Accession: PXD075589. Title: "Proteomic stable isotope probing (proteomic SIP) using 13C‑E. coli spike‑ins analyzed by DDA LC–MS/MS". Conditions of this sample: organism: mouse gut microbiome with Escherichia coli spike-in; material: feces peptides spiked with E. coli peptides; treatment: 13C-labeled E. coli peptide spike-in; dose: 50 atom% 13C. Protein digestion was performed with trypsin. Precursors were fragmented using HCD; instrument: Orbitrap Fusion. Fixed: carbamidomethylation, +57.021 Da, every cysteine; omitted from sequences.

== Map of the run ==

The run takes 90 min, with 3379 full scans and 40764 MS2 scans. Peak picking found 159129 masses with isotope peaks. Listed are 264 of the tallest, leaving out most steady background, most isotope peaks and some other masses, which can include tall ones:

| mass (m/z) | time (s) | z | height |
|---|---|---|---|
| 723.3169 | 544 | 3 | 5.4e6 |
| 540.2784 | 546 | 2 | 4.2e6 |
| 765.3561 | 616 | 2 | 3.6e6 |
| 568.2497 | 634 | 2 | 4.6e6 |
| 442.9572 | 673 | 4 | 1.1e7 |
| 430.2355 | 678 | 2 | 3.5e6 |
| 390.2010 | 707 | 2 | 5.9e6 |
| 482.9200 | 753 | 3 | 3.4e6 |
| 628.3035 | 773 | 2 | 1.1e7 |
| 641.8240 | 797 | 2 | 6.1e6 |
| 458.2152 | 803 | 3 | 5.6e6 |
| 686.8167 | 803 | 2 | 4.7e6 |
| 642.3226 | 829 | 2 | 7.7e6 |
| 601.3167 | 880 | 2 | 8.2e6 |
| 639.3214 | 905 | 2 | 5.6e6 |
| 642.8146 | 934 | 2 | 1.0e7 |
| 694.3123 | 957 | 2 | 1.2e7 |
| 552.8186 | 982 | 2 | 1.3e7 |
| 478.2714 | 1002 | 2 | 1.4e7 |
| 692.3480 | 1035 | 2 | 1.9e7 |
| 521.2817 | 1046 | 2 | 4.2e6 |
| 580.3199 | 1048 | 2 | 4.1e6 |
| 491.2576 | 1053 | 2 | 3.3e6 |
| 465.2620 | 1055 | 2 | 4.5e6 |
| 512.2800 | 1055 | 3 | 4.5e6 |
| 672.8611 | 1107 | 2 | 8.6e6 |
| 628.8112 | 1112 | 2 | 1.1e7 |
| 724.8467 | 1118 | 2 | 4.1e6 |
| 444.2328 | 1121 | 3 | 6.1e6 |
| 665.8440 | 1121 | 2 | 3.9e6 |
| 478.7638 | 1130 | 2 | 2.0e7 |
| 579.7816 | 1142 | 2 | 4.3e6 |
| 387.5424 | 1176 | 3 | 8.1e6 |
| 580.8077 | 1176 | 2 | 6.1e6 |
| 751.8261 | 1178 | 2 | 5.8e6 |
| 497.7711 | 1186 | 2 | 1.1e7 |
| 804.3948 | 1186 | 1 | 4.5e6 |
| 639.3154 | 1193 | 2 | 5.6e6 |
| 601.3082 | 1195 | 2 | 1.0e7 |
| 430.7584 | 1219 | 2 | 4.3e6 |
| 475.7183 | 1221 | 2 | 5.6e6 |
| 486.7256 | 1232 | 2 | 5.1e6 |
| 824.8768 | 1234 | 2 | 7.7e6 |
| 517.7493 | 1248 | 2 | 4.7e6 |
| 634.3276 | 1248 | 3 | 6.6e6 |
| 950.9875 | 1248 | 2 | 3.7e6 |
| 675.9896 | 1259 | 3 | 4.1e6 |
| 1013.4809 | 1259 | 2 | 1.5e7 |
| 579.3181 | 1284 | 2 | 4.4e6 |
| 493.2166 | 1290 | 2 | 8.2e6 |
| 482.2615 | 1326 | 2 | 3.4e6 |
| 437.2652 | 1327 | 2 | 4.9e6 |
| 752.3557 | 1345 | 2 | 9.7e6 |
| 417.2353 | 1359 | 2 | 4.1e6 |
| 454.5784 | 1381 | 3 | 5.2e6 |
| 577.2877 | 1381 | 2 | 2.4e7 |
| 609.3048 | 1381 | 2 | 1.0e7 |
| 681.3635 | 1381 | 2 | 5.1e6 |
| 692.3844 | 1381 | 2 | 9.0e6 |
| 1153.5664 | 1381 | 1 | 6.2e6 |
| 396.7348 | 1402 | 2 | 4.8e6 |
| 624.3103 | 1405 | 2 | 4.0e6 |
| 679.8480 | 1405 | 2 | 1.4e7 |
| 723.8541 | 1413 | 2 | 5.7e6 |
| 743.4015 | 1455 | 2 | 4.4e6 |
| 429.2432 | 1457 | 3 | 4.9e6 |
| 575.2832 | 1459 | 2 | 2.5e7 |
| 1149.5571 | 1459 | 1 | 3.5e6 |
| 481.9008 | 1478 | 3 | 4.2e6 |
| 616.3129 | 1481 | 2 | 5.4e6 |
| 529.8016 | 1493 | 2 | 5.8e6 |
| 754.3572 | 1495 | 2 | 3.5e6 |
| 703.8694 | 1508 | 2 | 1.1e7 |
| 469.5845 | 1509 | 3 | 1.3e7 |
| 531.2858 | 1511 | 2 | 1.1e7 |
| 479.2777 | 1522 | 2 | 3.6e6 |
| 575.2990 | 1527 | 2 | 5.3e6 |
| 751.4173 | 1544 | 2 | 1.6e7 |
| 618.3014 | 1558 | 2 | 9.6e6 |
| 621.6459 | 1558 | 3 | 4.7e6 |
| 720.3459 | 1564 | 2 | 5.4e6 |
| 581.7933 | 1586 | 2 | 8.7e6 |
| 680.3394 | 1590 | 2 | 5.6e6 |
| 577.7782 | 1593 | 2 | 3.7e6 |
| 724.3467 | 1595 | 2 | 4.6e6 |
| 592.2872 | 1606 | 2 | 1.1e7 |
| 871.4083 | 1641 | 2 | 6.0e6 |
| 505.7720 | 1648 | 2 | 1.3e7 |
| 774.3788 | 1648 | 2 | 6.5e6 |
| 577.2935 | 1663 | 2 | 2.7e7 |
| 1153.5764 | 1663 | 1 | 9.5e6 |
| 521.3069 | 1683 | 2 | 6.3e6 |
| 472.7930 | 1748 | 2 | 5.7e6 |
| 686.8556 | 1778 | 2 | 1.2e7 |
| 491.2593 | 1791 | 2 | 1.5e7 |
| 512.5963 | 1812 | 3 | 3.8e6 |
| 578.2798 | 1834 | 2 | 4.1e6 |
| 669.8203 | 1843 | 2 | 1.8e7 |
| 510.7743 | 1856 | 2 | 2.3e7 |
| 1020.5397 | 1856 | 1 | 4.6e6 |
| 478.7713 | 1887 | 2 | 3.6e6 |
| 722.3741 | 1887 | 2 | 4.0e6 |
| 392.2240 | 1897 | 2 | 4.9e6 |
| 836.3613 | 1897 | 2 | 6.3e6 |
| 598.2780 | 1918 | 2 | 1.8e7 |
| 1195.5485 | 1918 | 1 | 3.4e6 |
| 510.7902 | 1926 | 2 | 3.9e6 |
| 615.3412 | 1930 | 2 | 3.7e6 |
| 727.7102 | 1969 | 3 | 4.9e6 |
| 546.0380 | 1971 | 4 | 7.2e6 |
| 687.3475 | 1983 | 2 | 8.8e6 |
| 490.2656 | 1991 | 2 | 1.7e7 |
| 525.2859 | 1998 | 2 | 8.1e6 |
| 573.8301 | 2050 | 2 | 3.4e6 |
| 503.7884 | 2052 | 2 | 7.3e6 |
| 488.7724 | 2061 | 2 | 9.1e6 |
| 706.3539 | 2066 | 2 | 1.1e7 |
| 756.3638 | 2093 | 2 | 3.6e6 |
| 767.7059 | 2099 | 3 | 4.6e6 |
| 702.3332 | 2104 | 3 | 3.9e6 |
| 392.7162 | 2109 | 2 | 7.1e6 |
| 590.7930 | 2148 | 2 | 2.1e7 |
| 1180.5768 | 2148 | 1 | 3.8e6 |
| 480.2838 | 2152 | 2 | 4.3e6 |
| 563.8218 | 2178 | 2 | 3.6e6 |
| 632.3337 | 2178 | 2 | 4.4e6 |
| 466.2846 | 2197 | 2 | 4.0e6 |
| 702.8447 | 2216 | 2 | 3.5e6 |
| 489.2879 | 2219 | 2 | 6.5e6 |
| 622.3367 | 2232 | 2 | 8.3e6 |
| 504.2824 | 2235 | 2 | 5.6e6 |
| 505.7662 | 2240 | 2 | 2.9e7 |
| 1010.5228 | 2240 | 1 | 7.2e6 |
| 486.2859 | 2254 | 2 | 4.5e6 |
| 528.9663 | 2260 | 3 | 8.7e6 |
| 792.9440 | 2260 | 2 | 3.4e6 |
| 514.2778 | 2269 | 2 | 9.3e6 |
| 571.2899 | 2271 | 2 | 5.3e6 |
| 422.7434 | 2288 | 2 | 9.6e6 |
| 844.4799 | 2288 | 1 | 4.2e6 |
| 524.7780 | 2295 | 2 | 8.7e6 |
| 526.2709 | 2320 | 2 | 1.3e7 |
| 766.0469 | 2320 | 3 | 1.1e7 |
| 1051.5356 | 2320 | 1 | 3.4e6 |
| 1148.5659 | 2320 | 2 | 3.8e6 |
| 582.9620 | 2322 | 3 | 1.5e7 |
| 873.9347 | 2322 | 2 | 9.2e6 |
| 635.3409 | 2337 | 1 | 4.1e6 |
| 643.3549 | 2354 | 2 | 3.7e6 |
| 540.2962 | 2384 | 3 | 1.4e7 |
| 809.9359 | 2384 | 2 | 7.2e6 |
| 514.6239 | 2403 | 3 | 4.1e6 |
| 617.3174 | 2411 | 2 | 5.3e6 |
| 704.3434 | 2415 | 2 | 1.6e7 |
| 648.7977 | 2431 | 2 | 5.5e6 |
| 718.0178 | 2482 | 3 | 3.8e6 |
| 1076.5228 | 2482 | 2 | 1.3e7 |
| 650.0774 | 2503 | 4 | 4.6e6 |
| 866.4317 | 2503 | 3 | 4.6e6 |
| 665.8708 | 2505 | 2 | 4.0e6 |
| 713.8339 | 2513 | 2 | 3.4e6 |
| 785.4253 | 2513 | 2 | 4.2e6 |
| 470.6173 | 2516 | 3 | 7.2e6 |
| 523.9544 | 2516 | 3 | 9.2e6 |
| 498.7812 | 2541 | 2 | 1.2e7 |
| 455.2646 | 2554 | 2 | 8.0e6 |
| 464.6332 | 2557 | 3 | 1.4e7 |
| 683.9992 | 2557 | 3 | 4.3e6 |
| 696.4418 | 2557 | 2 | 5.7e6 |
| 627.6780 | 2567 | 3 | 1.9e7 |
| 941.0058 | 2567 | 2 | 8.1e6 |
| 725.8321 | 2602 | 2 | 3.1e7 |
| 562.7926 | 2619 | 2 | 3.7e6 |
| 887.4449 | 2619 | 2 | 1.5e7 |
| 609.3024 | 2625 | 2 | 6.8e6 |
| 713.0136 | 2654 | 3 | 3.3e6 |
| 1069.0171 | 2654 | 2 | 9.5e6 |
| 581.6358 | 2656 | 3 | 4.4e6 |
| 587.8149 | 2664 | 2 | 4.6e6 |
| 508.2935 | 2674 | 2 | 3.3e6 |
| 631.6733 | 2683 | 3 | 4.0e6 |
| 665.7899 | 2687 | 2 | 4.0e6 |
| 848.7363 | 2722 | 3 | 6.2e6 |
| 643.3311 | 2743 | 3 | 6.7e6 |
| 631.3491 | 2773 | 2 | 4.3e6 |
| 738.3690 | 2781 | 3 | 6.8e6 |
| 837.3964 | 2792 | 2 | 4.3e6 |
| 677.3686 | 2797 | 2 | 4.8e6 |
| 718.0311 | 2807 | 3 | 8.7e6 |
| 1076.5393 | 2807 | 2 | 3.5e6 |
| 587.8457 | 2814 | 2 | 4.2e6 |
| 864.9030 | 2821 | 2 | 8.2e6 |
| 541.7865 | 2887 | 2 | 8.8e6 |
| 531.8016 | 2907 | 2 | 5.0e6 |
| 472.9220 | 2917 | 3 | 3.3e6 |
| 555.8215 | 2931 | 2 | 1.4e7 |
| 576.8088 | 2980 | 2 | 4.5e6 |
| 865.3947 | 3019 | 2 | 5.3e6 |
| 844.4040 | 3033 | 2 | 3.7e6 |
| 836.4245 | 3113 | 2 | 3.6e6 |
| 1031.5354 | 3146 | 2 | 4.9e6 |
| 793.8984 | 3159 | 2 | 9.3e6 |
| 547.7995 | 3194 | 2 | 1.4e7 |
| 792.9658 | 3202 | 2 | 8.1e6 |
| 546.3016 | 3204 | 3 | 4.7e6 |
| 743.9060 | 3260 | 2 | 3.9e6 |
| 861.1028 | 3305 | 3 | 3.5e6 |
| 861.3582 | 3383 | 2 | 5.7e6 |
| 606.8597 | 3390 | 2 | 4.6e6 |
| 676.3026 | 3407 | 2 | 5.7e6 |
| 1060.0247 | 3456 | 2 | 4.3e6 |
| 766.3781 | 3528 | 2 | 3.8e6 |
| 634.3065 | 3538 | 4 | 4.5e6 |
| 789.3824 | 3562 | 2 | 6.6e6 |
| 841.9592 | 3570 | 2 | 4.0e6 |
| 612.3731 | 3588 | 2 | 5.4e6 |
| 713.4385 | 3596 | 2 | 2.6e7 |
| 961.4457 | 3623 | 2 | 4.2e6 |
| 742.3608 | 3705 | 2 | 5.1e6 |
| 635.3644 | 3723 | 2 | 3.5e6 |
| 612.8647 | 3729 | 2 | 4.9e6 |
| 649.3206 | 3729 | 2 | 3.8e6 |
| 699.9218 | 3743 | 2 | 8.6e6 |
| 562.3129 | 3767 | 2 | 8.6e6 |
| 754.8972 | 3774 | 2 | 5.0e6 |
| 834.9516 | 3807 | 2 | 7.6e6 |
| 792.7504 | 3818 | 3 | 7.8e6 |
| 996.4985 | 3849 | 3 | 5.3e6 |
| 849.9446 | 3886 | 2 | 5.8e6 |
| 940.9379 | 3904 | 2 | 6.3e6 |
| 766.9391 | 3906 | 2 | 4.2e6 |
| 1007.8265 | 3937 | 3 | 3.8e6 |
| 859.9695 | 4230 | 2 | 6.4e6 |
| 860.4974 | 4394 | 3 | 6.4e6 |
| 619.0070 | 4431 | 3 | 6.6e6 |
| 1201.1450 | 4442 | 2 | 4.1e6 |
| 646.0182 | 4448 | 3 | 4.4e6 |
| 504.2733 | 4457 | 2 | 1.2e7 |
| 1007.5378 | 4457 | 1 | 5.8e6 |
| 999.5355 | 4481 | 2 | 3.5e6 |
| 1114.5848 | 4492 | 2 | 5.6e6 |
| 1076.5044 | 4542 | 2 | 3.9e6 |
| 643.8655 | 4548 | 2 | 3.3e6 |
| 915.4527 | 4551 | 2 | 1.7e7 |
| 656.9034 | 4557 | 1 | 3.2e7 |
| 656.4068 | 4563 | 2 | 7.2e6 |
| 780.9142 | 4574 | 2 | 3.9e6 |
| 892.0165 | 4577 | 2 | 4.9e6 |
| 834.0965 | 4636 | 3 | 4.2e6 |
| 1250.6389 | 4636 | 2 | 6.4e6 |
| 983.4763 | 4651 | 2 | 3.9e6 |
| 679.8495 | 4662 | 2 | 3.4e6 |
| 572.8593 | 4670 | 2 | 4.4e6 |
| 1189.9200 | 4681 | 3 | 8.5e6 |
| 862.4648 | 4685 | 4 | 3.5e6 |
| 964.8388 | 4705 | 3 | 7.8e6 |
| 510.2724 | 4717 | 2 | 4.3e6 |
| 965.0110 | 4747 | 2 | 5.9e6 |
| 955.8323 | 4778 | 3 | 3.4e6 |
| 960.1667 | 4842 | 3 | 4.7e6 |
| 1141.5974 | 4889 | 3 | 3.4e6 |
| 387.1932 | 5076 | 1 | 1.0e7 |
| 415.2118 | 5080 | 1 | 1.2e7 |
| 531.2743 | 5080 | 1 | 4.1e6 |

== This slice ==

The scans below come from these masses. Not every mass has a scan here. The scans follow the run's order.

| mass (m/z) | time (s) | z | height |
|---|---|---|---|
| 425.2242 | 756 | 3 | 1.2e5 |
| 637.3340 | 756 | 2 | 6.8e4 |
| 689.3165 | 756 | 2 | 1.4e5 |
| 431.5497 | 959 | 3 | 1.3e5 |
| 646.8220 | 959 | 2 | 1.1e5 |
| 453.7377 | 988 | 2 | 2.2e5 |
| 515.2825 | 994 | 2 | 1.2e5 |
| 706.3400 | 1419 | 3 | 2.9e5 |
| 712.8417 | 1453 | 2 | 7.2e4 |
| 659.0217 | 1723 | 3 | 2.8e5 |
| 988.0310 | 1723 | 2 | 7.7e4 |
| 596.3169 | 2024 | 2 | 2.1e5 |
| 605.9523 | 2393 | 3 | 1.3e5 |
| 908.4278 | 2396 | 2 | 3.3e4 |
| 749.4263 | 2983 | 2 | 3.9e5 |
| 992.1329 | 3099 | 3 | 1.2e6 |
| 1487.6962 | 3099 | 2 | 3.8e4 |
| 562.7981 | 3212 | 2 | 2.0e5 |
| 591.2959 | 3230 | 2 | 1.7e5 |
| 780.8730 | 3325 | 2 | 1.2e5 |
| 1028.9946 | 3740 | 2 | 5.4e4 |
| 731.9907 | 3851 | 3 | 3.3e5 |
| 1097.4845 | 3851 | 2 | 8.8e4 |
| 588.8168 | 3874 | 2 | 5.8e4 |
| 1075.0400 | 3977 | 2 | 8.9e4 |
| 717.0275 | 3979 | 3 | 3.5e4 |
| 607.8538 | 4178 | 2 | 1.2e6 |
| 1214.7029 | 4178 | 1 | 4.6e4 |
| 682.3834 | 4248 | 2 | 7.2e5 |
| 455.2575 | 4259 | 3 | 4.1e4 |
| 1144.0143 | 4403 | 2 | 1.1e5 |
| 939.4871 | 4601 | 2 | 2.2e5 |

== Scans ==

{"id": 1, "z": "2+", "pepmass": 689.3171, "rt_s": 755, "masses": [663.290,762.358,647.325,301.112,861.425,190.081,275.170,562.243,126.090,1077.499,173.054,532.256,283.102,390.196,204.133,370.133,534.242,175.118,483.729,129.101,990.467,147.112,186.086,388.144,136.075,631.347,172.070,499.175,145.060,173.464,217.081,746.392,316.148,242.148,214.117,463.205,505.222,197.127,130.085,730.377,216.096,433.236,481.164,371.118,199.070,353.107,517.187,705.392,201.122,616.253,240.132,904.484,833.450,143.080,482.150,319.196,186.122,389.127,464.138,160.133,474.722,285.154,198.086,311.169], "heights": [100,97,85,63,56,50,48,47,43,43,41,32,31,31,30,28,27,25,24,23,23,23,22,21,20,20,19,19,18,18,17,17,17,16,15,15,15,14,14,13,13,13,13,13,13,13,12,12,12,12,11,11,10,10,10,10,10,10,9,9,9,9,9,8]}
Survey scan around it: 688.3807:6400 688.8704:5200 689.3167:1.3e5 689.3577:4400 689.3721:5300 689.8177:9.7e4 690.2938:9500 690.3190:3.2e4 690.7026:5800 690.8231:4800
Candidate sequences:
1. DGQSEVVTGDDAGK [fairly high, 90%]
Matched peaks: 663.290 y7, 762.358 y8, 301.112 b3, 861.425 y9, 275.170 y3, 562.243 y6, 1077.499 y11, 173.054 b2, 283.102 b3-H2O, 390.196 y4, 204.133 y2, 370.133 b4-H2O, 129.101 y1-H2O, 990.467 y10, 147.112 y1, 186.086 int. GQ, 388.144 b4, 499.175 b5-H2O, 145.060 a2, 217.081 int. SE, 316.148 int. SEV, 505.222 y5, 130.085 y1-NH3, 216.096 int. QS, 371.118 b4-NH3, 199.070 int. SE-H2O, 517.187 b5, 201.122 int. VT, 616.253 b6, 186.122 y2-H2O, 389.127 int. TGDD, 198.086 int. QS-H2O

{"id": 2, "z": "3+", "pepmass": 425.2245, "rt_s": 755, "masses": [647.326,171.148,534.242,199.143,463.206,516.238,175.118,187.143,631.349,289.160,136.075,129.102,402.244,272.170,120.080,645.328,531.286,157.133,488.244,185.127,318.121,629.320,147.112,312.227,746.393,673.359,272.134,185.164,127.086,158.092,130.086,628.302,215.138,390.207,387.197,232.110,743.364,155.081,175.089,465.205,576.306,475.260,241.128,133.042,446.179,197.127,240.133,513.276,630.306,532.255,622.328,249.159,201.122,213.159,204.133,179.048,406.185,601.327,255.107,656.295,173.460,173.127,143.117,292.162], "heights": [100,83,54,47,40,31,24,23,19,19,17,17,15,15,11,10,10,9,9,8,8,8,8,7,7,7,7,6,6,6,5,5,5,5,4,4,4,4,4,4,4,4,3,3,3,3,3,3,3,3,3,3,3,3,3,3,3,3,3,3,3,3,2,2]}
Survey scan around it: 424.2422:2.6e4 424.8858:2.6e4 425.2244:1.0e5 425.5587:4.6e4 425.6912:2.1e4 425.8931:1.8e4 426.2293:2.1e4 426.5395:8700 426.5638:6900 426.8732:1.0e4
Candidate sequences:
1. TREEINELNR [fairly high, 90%]
Matched peaks: 516.238 b4, 175.118 y1, 289.160 y2, 402.244 y3, 645.328 y5, 531.286 y4, 488.244 a4, 629.320 b5, 272.134 y2-NH3, 158.092 y1-NH3, 628.302 y5-NH3, 387.197 b3, 743.364 b6, 241.128 b2-NH3, 513.276 y4-H2O, 601.327 a5

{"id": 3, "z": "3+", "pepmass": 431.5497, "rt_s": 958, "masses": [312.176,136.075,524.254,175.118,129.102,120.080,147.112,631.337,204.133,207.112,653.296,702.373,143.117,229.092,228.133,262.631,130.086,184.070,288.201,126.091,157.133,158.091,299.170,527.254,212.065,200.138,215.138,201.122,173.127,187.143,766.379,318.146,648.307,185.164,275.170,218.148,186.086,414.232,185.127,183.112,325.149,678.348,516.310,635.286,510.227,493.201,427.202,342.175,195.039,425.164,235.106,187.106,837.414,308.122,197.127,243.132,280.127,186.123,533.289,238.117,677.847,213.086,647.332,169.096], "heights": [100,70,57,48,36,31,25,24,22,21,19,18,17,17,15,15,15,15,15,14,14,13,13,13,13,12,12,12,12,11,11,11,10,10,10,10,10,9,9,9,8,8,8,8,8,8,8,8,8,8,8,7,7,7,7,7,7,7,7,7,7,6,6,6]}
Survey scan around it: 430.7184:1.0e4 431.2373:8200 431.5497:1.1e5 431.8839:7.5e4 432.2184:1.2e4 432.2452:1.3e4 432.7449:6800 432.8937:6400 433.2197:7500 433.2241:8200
Candidate sequences:
1. NNLNALEPDHR [high, 99%]
Matched peaks: 312.176 y2, 524.254 y4, 175.118 y1, 653.296 y5, 229.092 b2, 262.631 y4^2, 158.091 y1-NH3, 299.170 int. LNA, 527.254 b5, 212.065 b2-NH3, 766.379 y6, 318.146 y5-H2O^2, 325.149 b3-NH3, 635.286 y5-H2O, 510.227 b5-NH3, 427.202 y3, 342.175 b3, 837.414 y7

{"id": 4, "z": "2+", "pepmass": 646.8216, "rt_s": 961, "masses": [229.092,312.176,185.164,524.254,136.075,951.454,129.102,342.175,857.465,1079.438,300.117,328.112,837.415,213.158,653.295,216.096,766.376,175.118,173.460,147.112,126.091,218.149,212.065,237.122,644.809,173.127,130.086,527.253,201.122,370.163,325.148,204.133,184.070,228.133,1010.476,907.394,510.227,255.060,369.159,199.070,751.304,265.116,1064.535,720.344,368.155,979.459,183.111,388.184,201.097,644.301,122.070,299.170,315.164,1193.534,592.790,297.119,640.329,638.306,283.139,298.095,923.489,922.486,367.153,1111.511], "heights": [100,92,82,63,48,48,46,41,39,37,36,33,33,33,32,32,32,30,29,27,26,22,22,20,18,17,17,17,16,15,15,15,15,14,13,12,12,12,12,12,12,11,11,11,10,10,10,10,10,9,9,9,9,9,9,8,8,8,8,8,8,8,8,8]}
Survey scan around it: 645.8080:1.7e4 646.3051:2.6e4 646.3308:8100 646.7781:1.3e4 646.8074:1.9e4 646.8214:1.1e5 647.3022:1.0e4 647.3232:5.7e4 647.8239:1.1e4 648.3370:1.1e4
Same neutral mass as scan 3, in a different charge state and at about the same time. Recurring here: scan 3's b3, b5, y1, y2, y4, y5, y6 and y7.
Candidate sequences:
1. NNLNALEPDHR [high, 99%]
Matched peaks: 229.092 b2, 312.176 y2, 524.254 y4, 951.454 y8, 342.175 b3, 837.415 y7, 653.295 y5, 766.376 y6, 175.118 y1, 212.065 b2-NH3, 527.253 b5, 325.148 b3-NH3, 510.227 b5-NH3, 1064.535 y9, 201.097 a2, 299.170 int. LNA, 638.306 p-NH3^2

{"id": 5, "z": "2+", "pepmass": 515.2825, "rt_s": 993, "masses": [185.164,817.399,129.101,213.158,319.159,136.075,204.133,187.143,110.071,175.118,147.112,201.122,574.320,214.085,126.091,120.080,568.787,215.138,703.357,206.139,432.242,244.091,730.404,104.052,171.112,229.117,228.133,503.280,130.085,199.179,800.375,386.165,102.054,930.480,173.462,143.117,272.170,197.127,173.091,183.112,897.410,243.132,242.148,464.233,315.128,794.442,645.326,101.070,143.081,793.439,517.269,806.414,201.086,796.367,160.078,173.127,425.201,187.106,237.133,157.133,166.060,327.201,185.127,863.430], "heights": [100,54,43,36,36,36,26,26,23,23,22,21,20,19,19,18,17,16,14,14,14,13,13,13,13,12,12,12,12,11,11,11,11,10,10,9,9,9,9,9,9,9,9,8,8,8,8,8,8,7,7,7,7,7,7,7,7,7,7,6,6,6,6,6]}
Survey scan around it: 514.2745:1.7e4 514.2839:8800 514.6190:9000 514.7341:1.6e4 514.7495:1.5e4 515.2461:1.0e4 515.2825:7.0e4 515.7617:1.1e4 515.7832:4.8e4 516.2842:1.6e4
Candidate sequences:
1. VLNEAAIN(deam)GK [high, 99%]
Matched peaks: 185.164 a2, 817.399 y8, 129.101 y1-H2O, 213.158 b2, 319.159 y3, 204.133 y2, 147.112 y1, 574.320 y6, 703.357 y7, 432.242 y4, 503.280 y5, 130.085 y1-NH3, 800.375 y8-NH3, 386.165 int. NEAA, 102.054 imm E, 930.480 y9, 315.128 int. NEA, 187.106 y2-NH3, 327.201 b3

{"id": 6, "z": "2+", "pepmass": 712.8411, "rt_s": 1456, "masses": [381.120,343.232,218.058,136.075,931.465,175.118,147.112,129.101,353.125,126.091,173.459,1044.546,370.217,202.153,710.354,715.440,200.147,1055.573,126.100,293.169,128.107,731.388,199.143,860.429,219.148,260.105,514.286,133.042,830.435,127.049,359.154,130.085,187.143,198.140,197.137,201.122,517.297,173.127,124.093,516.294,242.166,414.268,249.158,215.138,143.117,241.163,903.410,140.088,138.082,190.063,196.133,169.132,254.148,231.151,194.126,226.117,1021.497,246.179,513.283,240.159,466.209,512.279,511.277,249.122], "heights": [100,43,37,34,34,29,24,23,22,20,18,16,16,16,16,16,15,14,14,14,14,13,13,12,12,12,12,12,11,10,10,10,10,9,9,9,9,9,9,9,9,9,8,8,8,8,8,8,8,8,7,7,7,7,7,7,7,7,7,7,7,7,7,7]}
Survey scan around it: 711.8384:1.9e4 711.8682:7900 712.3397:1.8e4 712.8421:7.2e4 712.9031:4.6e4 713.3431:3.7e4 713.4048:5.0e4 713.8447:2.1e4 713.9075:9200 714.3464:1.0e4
Candidate sequences:
1. CGYIAESETAPVK [high, 99%]
Matched peaks: 381.120 b3, 343.232 y3, 218.058 b2, 136.075 imm Y, 931.465 y9, 147.112 y1, 129.101 y1-H2O, 353.125 a3, 1044.546 y10, 731.388 y7, 860.429 y8, 133.042 a1, 130.085 y1-NH3, 414.268 y4, 190.063 a2, 246.179 y2

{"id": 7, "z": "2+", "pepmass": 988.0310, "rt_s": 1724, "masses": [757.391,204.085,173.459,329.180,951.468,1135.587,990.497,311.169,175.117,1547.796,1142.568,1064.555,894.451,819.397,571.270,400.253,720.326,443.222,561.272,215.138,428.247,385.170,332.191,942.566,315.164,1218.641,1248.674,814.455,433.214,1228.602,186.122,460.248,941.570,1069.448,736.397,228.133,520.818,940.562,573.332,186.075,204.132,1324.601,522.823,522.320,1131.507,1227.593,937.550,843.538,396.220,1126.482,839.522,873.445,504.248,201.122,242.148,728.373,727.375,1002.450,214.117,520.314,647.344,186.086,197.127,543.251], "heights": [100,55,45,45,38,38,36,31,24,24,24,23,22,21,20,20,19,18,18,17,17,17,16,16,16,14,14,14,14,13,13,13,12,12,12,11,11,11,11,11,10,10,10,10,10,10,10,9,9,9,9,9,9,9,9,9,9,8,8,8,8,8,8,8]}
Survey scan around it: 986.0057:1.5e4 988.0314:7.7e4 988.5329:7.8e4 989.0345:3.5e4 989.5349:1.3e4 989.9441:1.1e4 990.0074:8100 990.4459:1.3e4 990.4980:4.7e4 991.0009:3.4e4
Candidate sequences:
1. ITNVNGGAIALGHPVGASGNR [high, 99%]
Matched peaks: 757.391 y8, 329.180 b3, 951.468 y10, 1135.587 y12, 311.169 b3-H2O, 175.117 y1, 1547.796 y17, 1064.555 y11, 894.451 y9, 400.253 a4, 561.272 y6, 215.138 b2, 428.247 b4, 315.164 int. TNV, 1218.641 b13, 1248.674 y13, 433.214 y4, 186.122 int. NV-CO, 736.397 b16^2, 228.133 int. VGA, 504.248 y5, 242.148 int. GAI, 727.375 b8, 214.117 int. NV, 186.086 int. GGA, 197.127 b2-H2O

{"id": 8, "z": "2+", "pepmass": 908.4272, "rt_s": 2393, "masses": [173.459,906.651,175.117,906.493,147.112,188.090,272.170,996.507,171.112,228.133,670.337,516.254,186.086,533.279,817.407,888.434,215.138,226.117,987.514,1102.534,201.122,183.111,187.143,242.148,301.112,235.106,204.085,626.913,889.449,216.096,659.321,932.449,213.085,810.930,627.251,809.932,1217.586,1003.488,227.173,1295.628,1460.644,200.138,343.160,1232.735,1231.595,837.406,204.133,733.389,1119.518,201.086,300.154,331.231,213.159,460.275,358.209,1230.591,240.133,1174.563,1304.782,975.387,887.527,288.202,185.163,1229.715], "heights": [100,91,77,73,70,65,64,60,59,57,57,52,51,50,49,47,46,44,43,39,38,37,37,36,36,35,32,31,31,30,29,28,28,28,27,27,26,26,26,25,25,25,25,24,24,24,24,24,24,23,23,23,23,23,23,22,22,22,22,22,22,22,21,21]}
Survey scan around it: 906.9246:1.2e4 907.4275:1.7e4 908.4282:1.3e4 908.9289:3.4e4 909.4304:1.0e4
Candidate sequences:
1. AVGQDDGADVAFHFNPR [high, 99%]
Matched peaks: 175.117 y1, 272.170 y2, 171.112 b2, 228.133 b3, 670.337 y5, 516.254 y4-NH3, 533.279 y4, 817.407 y6, 888.434 y7, 987.514 y8, 1102.534 y9, 301.112 int. GQD, 1460.644 y13, 200.138 a3, 343.160 int. GADV, 1231.595 y11 isotope, 1230.591 y11

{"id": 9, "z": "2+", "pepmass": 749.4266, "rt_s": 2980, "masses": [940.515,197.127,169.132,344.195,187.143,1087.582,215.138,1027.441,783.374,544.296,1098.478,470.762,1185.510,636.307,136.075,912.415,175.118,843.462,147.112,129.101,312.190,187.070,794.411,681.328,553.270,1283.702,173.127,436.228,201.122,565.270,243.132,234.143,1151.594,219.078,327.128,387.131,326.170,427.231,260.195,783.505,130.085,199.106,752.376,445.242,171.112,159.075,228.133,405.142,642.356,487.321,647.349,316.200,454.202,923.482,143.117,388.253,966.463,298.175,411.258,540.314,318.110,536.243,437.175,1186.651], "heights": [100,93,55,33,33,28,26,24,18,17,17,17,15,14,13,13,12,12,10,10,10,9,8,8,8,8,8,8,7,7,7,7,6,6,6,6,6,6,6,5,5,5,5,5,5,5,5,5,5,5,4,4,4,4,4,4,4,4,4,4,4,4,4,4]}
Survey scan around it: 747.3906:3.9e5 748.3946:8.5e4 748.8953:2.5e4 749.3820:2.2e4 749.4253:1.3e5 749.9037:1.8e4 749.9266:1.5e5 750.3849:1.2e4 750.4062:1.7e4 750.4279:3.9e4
Candidate sequences:
1. TLPVFPGGNQVQIK [high, 99%]
Matched peaks: 940.515 y9, 197.127 b2-H2O, 344.195 int. PVF, 187.143 a2, 1087.582 y10, 215.138 b2, 544.296 y10^2, 470.762 y9^2, 843.462 y8, 147.112 y1, 129.101 y1-H2O, 312.190 b3, 553.270 int. PGGNQV, 1283.702 y12, 260.195 y2, 130.085 y1-NH3, 228.133 int. QV, 642.356 y12^2, 487.321 y4, 454.202 int. PGGNQ, 923.482 y9-NH3, 388.253 y3, 411.258 b4, 540.314 b5-H2O, 1186.651 y11

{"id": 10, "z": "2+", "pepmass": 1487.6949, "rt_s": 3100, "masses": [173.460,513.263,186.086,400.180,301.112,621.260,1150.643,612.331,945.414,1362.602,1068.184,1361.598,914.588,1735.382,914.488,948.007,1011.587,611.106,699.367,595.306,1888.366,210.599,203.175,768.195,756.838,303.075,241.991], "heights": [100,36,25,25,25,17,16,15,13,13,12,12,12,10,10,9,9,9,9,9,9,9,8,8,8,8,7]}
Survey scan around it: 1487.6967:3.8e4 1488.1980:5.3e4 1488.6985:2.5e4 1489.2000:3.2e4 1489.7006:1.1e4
Candidate sequences:
1. NADVLVSTTSPLGNDEPYTEHIGACGEK [fairly high, 90%]
Matched peaks: 513.263 b5, 186.086 b2, 400.180 b4, 301.112 b3, 621.260 y6, 612.331 b6, 945.414 y17^2, 1362.602 y12 isotope, 1361.598 y12, 699.367 b7, 595.306 b6-NH3

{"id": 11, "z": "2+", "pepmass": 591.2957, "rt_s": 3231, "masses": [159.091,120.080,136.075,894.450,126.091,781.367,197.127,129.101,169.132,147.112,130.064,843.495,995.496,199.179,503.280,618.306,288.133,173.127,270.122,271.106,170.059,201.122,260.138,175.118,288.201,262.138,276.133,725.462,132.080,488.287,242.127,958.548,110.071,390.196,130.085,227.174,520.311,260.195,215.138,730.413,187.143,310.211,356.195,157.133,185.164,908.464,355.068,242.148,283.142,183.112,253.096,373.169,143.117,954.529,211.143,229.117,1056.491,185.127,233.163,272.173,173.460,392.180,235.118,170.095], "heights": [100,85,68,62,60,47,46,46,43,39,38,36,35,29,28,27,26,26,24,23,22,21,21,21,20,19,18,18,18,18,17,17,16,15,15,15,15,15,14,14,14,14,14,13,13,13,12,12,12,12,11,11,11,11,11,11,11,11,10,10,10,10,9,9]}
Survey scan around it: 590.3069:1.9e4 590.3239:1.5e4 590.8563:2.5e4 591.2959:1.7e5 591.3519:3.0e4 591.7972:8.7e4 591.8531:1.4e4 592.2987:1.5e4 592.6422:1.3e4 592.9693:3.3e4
Candidate sequences:
1. WTLYDLQDK [high, 99%]
Matched peaks: 159.091 imm W, 136.075 imm Y, 894.450 y7, 781.367 y6, 129.101 y1-H2O, 147.112 y1, 995.496 y8, 503.280 y4, 618.306 y5, 288.133 b2, 270.122 b2-H2O, 260.138 a2, 262.138 y2, 390.196 y3, 130.085 y1-NH3, 373.169 y3-NH3, 392.180 int. LYD

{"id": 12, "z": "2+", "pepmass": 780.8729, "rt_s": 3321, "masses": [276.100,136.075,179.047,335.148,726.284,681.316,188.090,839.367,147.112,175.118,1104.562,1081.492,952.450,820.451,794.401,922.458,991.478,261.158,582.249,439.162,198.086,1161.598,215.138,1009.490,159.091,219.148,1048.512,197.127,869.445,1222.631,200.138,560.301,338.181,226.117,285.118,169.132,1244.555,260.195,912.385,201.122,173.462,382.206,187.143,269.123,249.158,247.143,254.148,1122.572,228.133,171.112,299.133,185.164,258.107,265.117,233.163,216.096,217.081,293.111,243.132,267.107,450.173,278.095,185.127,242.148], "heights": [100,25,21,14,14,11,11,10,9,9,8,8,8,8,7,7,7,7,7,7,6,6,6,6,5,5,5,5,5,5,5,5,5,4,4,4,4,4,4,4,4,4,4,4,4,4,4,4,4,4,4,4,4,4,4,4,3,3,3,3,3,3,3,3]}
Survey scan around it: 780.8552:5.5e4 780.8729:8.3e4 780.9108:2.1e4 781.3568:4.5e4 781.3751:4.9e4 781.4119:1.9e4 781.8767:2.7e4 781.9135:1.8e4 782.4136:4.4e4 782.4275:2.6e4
Candidate sequences:
1. TVHEDVLQSLYPC [high, 99%]
Matched peaks: 276.100 y2, 136.075 imm Y, 179.047 y1, 681.316 b6, 1104.562 b10-H2O, 794.401 b7, 922.458 b8, 991.478 b9-H2O, 582.249 b5, 439.162 y3, 198.086 int. QS-H2O, 1009.490 b9, 338.181 b3, 201.122 b2, 1122.572 b10, 216.096 int. QS, 267.107 int. HE, 242.148 int. LQ

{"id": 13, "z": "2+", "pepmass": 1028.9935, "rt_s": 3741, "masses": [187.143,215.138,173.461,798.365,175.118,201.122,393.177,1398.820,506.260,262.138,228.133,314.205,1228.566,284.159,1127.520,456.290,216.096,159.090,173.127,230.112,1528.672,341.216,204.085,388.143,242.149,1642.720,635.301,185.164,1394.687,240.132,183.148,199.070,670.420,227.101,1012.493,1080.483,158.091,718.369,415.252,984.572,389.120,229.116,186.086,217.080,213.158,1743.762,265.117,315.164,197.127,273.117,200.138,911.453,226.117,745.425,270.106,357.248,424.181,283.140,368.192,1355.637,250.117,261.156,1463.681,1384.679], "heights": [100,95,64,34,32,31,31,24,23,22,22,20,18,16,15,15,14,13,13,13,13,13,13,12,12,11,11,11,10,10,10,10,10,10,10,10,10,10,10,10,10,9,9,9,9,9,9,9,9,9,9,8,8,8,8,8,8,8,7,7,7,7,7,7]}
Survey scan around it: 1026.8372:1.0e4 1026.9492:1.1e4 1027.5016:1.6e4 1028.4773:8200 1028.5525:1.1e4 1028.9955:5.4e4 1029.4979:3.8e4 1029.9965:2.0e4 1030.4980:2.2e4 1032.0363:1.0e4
Candidate sequences:
1. TIVTNGDQTDTIYELMDK [high, 99%]
Matched peaks: 187.143 a2, 215.138 b2, 798.365 y6, 201.122 int. VT, 393.177 y3, 506.260 y4, 262.138 y2, 314.205 b3, 1228.566 y10, 1127.520 y9, 216.096 int. TN, 173.127 int. VT-CO, 230.112 int. QT, 1528.672 y13, 388.143 int. TNGD, 1642.720 y14, 635.301 y5, 185.164 int. IV-CO, 199.070 int. TD-H2O, 1012.493 y8, 415.252 b4, 217.080 int. TD, 213.158 int. IV, 1743.762 y15, 315.164 int. VTN, 197.127 b2-H2O, 273.117 int. TNG, 911.453 y7

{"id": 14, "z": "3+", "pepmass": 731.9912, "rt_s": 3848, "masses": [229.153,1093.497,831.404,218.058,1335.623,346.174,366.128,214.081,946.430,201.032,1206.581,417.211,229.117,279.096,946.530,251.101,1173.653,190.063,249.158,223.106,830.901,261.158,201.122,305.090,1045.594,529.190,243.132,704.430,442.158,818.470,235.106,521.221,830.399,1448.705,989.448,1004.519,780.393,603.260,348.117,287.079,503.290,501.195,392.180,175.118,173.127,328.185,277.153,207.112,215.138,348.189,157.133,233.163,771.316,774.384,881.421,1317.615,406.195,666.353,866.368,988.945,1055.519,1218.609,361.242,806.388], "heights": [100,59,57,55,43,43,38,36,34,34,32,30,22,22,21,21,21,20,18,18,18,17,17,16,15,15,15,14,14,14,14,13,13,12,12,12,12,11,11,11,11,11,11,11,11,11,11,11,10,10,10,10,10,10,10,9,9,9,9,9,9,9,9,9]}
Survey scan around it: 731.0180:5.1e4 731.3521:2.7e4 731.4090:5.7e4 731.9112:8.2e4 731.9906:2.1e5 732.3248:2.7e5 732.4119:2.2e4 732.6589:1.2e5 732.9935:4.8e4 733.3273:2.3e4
Candidate sequences:
1. GCSYDYIEIFDGPHHSSPL [high, 99%]
Matched peaks: 229.153 y2, 1093.497 y10, 831.404 y8, 218.058 b2, 1335.623 y12, 366.128 int. SYD, 946.430 y9, 1206.581 y11, 190.063 a2, 305.090 b3, 529.190 int. SYDY, 442.158 int. YDY, 521.221 int. DYIE, 1448.705 y13, 989.448 y17^2 isotope, 348.117 int. SYD-H2O, 287.079 b3-H2O, 392.180 int. DYI, 774.384 y7, 1317.615 y12-H2O, 406.195 int. YIE, 988.945 y17^2, 806.388 y14^2

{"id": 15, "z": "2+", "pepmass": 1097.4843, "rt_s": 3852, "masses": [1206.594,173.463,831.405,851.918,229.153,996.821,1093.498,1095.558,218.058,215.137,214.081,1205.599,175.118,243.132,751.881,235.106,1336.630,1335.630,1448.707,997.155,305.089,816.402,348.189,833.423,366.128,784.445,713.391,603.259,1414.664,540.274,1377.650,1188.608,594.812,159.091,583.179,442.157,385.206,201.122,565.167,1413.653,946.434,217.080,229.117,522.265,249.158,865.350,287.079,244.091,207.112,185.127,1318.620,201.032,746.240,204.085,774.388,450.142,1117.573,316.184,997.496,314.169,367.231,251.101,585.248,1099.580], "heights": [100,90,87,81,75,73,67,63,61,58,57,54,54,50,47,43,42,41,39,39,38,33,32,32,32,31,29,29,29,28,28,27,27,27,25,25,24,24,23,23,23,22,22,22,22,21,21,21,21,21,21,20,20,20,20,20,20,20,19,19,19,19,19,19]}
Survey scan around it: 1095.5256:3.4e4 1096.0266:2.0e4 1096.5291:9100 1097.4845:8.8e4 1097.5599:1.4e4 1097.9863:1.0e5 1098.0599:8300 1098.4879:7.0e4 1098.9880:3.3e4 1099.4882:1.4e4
Same neutral mass as scan 14, at another charge and at about the same time. The peaks in common include that scan's b3, y2, y7, y8, y9, y10, y12 and y13.
Candidate sequences:
1. GCSYDYIEIFDGPHHSSPL [high, 99%]
Matched peaks: 831.405 y8, 229.153 y2, 1093.498 y10, 218.058 b2, 1336.630 y12 isotope, 1335.630 y12, 1448.707 y13, 305.089 b3, 366.128 int. SYD, 540.274 y5, 583.179 b5, 442.157 int. YDY, 385.206 y4-H2O, 565.167 b5-H2O, 946.434 y9, 522.265 y5-H2O, 287.079 b3-H2O, 746.240 b6, 774.388 y7, 450.142 b4-H2O, 316.184 y3

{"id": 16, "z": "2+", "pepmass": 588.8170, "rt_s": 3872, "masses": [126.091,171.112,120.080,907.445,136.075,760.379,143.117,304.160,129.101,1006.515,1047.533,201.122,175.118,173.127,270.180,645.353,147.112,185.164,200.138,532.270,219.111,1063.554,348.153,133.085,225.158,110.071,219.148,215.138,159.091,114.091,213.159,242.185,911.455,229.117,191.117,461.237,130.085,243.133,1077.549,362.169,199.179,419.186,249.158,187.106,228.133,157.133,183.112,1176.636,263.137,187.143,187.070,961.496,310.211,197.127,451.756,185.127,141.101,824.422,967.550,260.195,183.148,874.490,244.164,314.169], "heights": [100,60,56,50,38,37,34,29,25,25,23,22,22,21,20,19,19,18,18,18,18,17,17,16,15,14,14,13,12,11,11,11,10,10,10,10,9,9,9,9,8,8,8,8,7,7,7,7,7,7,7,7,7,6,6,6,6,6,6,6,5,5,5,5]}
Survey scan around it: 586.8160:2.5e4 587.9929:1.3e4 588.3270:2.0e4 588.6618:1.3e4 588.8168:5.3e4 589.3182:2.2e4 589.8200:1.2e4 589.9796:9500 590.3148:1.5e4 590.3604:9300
Candidate sequences: unassigned

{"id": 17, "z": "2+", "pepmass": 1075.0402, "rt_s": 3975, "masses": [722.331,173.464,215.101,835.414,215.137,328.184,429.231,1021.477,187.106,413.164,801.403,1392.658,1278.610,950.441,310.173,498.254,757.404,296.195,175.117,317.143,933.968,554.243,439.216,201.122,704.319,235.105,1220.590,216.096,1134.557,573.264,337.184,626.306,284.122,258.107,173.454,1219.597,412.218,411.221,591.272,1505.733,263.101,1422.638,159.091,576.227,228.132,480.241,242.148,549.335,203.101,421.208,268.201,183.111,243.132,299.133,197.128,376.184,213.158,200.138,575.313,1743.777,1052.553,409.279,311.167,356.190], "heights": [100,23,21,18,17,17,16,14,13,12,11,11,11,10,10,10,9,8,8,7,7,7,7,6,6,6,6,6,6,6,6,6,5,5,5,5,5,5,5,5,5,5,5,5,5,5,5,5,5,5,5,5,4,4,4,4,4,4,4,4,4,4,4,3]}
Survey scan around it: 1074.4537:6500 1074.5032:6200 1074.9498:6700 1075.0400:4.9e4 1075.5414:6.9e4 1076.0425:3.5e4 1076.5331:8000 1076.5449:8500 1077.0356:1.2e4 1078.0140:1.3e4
Candidate sequences:
1. DVITSQLNGSLADIPADEYK [high, 99%]
Matched peaks: 722.331 y6, 215.101 b2, 835.414 y7, 215.137 int. IT, 328.184 b3, 429.231 b4, 1021.477 y9, 187.106 a2, 413.164 int. PADE, 1392.658 y13, 1278.610 y12, 950.441 y8, 310.173 y2, 498.254 b5-H2O, 757.404 b7, 317.143 int. TSQ, 554.243 y4, 439.216 y3, 201.122 int. SL, 704.319 y6-H2O, 216.096 int. SQ, 1134.557 y10, 626.306 b6-H2O, 284.122 int. PAD, 411.221 b4-H2O, 1505.733 y14, 576.227 int. PADEY, 228.132 int. LN, 242.148 int. QL, 421.208 y3-H2O, 183.111 int. SL-H2O, 299.133 int. TSQ-H2O, 197.128 int. IT-H2O, 213.158 int. VI, 200.138 int. LN-CO, 356.190 int. QLN

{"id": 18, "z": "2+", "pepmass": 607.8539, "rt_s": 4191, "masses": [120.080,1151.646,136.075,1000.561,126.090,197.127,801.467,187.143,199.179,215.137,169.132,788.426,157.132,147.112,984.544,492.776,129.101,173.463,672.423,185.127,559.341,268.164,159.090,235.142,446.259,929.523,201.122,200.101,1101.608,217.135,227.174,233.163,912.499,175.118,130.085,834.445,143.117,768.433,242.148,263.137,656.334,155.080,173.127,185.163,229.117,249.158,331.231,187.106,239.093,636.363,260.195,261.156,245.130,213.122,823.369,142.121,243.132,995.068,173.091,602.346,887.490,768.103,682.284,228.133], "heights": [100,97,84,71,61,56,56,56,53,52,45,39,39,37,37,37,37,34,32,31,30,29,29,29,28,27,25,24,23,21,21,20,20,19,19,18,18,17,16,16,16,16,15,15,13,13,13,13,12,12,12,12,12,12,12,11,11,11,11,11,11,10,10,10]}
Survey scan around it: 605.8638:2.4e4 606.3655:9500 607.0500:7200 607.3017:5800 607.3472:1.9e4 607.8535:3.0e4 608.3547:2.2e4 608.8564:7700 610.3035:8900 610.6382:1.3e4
Candidate sequences:
1. ITIIDGLDINK [fairly high, 90%]
Matched peaks: 1000.561 y9, 197.127 b2-H2O, 187.143 a2, 215.137 b2, 147.112 y1, 129.101 y1-H2O, 1101.608 y10, 130.085 y1-NH3, 261.156 y2, 602.346 y5

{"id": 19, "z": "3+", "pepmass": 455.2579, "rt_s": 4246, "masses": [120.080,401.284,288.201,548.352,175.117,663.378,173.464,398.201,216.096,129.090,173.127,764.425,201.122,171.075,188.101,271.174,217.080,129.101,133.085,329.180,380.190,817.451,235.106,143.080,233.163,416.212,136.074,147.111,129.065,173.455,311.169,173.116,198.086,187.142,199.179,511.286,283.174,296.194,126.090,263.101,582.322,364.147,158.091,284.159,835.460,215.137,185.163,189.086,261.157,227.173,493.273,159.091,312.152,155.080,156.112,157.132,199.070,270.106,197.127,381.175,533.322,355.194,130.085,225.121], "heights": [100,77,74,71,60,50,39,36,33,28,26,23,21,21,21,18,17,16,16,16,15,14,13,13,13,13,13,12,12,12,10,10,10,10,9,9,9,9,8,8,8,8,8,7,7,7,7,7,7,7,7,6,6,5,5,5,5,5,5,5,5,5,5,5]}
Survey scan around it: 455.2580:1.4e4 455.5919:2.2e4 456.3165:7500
Candidate sequences:
1. NTLSLATDFIIR [high, 99%]
Matched peaks: 120.080 imm F, 401.284 y3, 288.201 y2, 548.352 y4, 175.117 y1, 663.378 y5, 398.201 b4-H2O, 216.096 b2, 173.127 int. LS-CO, 764.425 y6, 201.122 int. LS, 188.101 a2, 271.174 y2-NH3, 217.080 int. TD, 329.180 b3, 817.451 y7-H2O, 235.106 int. DF-CO, 233.163 int. FI-CO, 416.212 b4, 311.169 b3-H2O, 198.086 b2-H2O, 187.142 int. TL-CO, 199.179 int. II-CO, 511.286 b5-H2O, 263.101 int. DF, 582.322 b6-H2O, 364.147 int. TDF, 158.091 y1-NH3, 835.460 y7, 215.137 int. TL, 189.086 int. TD-CO, 261.157 int. FI, 227.173 int. II, 312.152 b3-NH3, 199.070 b2-NH3, 197.127 int. TL-H2O

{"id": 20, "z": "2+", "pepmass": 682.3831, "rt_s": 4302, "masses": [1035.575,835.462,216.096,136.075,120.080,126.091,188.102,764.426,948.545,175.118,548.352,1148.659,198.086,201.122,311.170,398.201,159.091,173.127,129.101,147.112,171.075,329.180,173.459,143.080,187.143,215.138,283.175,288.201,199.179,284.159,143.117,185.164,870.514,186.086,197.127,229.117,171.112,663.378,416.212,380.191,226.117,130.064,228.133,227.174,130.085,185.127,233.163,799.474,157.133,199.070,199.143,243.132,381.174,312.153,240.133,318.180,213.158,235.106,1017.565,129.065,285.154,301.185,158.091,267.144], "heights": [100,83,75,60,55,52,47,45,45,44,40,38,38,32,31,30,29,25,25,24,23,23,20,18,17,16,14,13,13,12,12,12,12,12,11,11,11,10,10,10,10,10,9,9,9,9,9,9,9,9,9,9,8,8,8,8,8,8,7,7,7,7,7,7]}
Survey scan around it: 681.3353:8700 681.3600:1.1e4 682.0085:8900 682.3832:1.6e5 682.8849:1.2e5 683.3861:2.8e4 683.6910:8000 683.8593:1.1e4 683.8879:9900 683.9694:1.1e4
The same neutral mass as scan 19, in a different charge state. The peaks in common include that scan's b3, b4, y1, y2, y4, y5, y6 and y7.
Candidate sequences:
1. NTLSLATDFIIR [high, 99%]
Matched peaks: 1035.575 y9, 835.462 y7, 216.096 b2, 120.080 imm F, 188.102 a2, 764.426 y6, 948.545 y8, 175.118 y1, 548.352 y4, 1148.659 y10, 198.086 b2-H2O, 201.122 int. LS, 311.170 b3-H2O, 398.201 b4-H2O, 173.127 int. LS-CO, 329.180 b3, 187.143 int. TL-CO, 215.138 int. TL, 288.201 y2, 199.179 int. II-CO, 197.127 int. TL-H2O, 663.378 y5, 416.212 b4, 227.174 int. II, 185.127 int. LA, 157.133 int. LA-CO, 199.070 b2-NH3, 312.153 b3-NH3, 1017.565 y9-H2O, 301.185 a3, 158.091 y1-NH3

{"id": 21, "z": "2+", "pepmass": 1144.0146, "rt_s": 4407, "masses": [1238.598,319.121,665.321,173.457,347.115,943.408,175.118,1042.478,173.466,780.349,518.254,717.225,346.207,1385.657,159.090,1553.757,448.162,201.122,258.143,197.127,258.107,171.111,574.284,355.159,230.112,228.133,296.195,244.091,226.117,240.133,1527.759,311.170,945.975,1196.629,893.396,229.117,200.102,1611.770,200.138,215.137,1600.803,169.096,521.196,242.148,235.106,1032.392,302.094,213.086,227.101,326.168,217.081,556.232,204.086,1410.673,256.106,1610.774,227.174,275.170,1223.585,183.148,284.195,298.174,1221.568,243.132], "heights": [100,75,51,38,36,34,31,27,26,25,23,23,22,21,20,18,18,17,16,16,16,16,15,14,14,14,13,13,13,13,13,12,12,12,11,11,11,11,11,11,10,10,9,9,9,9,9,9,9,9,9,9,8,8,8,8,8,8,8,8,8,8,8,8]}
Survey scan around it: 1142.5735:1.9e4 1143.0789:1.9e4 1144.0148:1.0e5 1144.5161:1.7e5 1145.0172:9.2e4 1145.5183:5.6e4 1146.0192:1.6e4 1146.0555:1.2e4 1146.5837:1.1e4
Candidate sequences:
1. CWTDNGPAFPVVYDFGDAQK [high, 99%]
Matched peaks: 1238.598 y11, 319.121 a2, 665.321 y6, 347.115 b2, 943.408 y8, 1042.478 y9, 780.349 y7, 518.254 y5, 717.225 b6-NH3, 346.207 y3, 1385.657 y12, 159.090 imm W, 1553.757 y14, 448.162 b3, 258.143 y2-NH3, 197.127 int. PV, 574.284 int. PVVYD, 296.195 int. PVV, 244.091 int. GDA, 226.117 int. GPA, 200.102 int. AQ, 1611.770 y15 isotope, 169.096 int. PA, 217.081 int. TD, 1610.774 y15, 275.170 y2, 1221.568 y11-NH3

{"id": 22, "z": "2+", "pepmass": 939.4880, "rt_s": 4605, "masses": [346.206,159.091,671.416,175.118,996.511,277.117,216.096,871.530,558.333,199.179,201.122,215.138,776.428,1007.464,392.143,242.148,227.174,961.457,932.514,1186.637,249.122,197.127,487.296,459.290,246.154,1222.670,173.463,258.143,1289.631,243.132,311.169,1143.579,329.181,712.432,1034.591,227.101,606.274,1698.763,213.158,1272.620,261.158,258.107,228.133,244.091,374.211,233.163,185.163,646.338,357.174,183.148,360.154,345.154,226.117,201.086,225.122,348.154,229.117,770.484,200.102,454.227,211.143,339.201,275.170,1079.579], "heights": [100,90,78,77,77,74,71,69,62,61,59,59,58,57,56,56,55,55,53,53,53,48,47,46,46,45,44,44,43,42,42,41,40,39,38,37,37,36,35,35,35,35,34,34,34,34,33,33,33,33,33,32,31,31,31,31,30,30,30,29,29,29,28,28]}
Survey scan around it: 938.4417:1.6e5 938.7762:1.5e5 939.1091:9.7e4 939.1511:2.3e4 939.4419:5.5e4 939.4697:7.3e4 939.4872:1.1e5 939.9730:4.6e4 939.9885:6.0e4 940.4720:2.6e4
Candidate sequences:
1. GGTFLLNTIWEGEELAK [fairly high, 90%]
Matched peaks: 159.091 imm W, 216.096 b3, 201.122 y2-NH3, 961.457 y8, 1289.631 b12, 1272.620 b12-NH3, 646.338 y6, 345.154 b4-H2O

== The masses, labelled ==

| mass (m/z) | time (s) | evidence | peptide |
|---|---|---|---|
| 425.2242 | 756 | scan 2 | TREEINELNR |
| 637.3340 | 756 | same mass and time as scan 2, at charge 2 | TREEINELNR |
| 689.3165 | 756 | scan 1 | DGQSEVVTGDDAGK |
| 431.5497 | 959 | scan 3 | NNLNALEPDHR |
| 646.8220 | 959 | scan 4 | NNLNALEPDHR |
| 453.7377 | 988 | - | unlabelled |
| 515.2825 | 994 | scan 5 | VLNEAAIN(deam)GK |
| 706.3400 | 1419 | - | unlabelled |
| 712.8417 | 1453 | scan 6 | CGYIAESETAPVK |
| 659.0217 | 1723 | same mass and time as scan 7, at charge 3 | ITNVNGGAIALGHPVGASGNR |
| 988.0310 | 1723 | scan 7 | ITNVNGGAIALGHPVGASGNR |
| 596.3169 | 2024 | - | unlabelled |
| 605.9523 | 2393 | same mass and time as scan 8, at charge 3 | AVGQDDGADVAFHFNPR |
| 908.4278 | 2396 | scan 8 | AVGQDDGADVAFHFNPR |
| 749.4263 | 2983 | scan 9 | TLPVFPGGNQVQIK |
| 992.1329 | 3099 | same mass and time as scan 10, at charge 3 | NADVLVSTTSPLGNDEPYTEHIGACGEK |
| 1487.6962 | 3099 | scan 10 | NADVLVSTTSPLGNDEPYTEHIGACGEK |
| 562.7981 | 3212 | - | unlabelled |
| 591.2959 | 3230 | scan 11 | WTLYDLQDK |
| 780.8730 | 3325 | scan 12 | TVHEDVLQSLYPC |
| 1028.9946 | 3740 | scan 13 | TIVTNGDQTDTIYELMDK |
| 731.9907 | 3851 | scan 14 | GCSYDYIEIFDGPHHSSPL |
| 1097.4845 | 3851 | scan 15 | GCSYDYIEIFDGPHHSSPL |
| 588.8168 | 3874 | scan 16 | unlabelled |
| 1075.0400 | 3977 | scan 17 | DVITSQLNGSLADIPADEYK |
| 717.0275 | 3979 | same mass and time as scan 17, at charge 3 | DVITSQLNGSLADIPADEYK |
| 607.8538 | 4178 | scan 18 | ITIIDGLDINK |
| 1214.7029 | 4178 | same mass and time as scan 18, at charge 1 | ITIIDGLDINK |
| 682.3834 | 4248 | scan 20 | NTLSLATDFIIR |
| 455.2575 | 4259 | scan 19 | NTLSLATDFIIR |
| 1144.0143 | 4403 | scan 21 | CWTDNGPAFPVVYDFGDAQK |
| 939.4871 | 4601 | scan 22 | GGTFLLNTIWEGEELAK |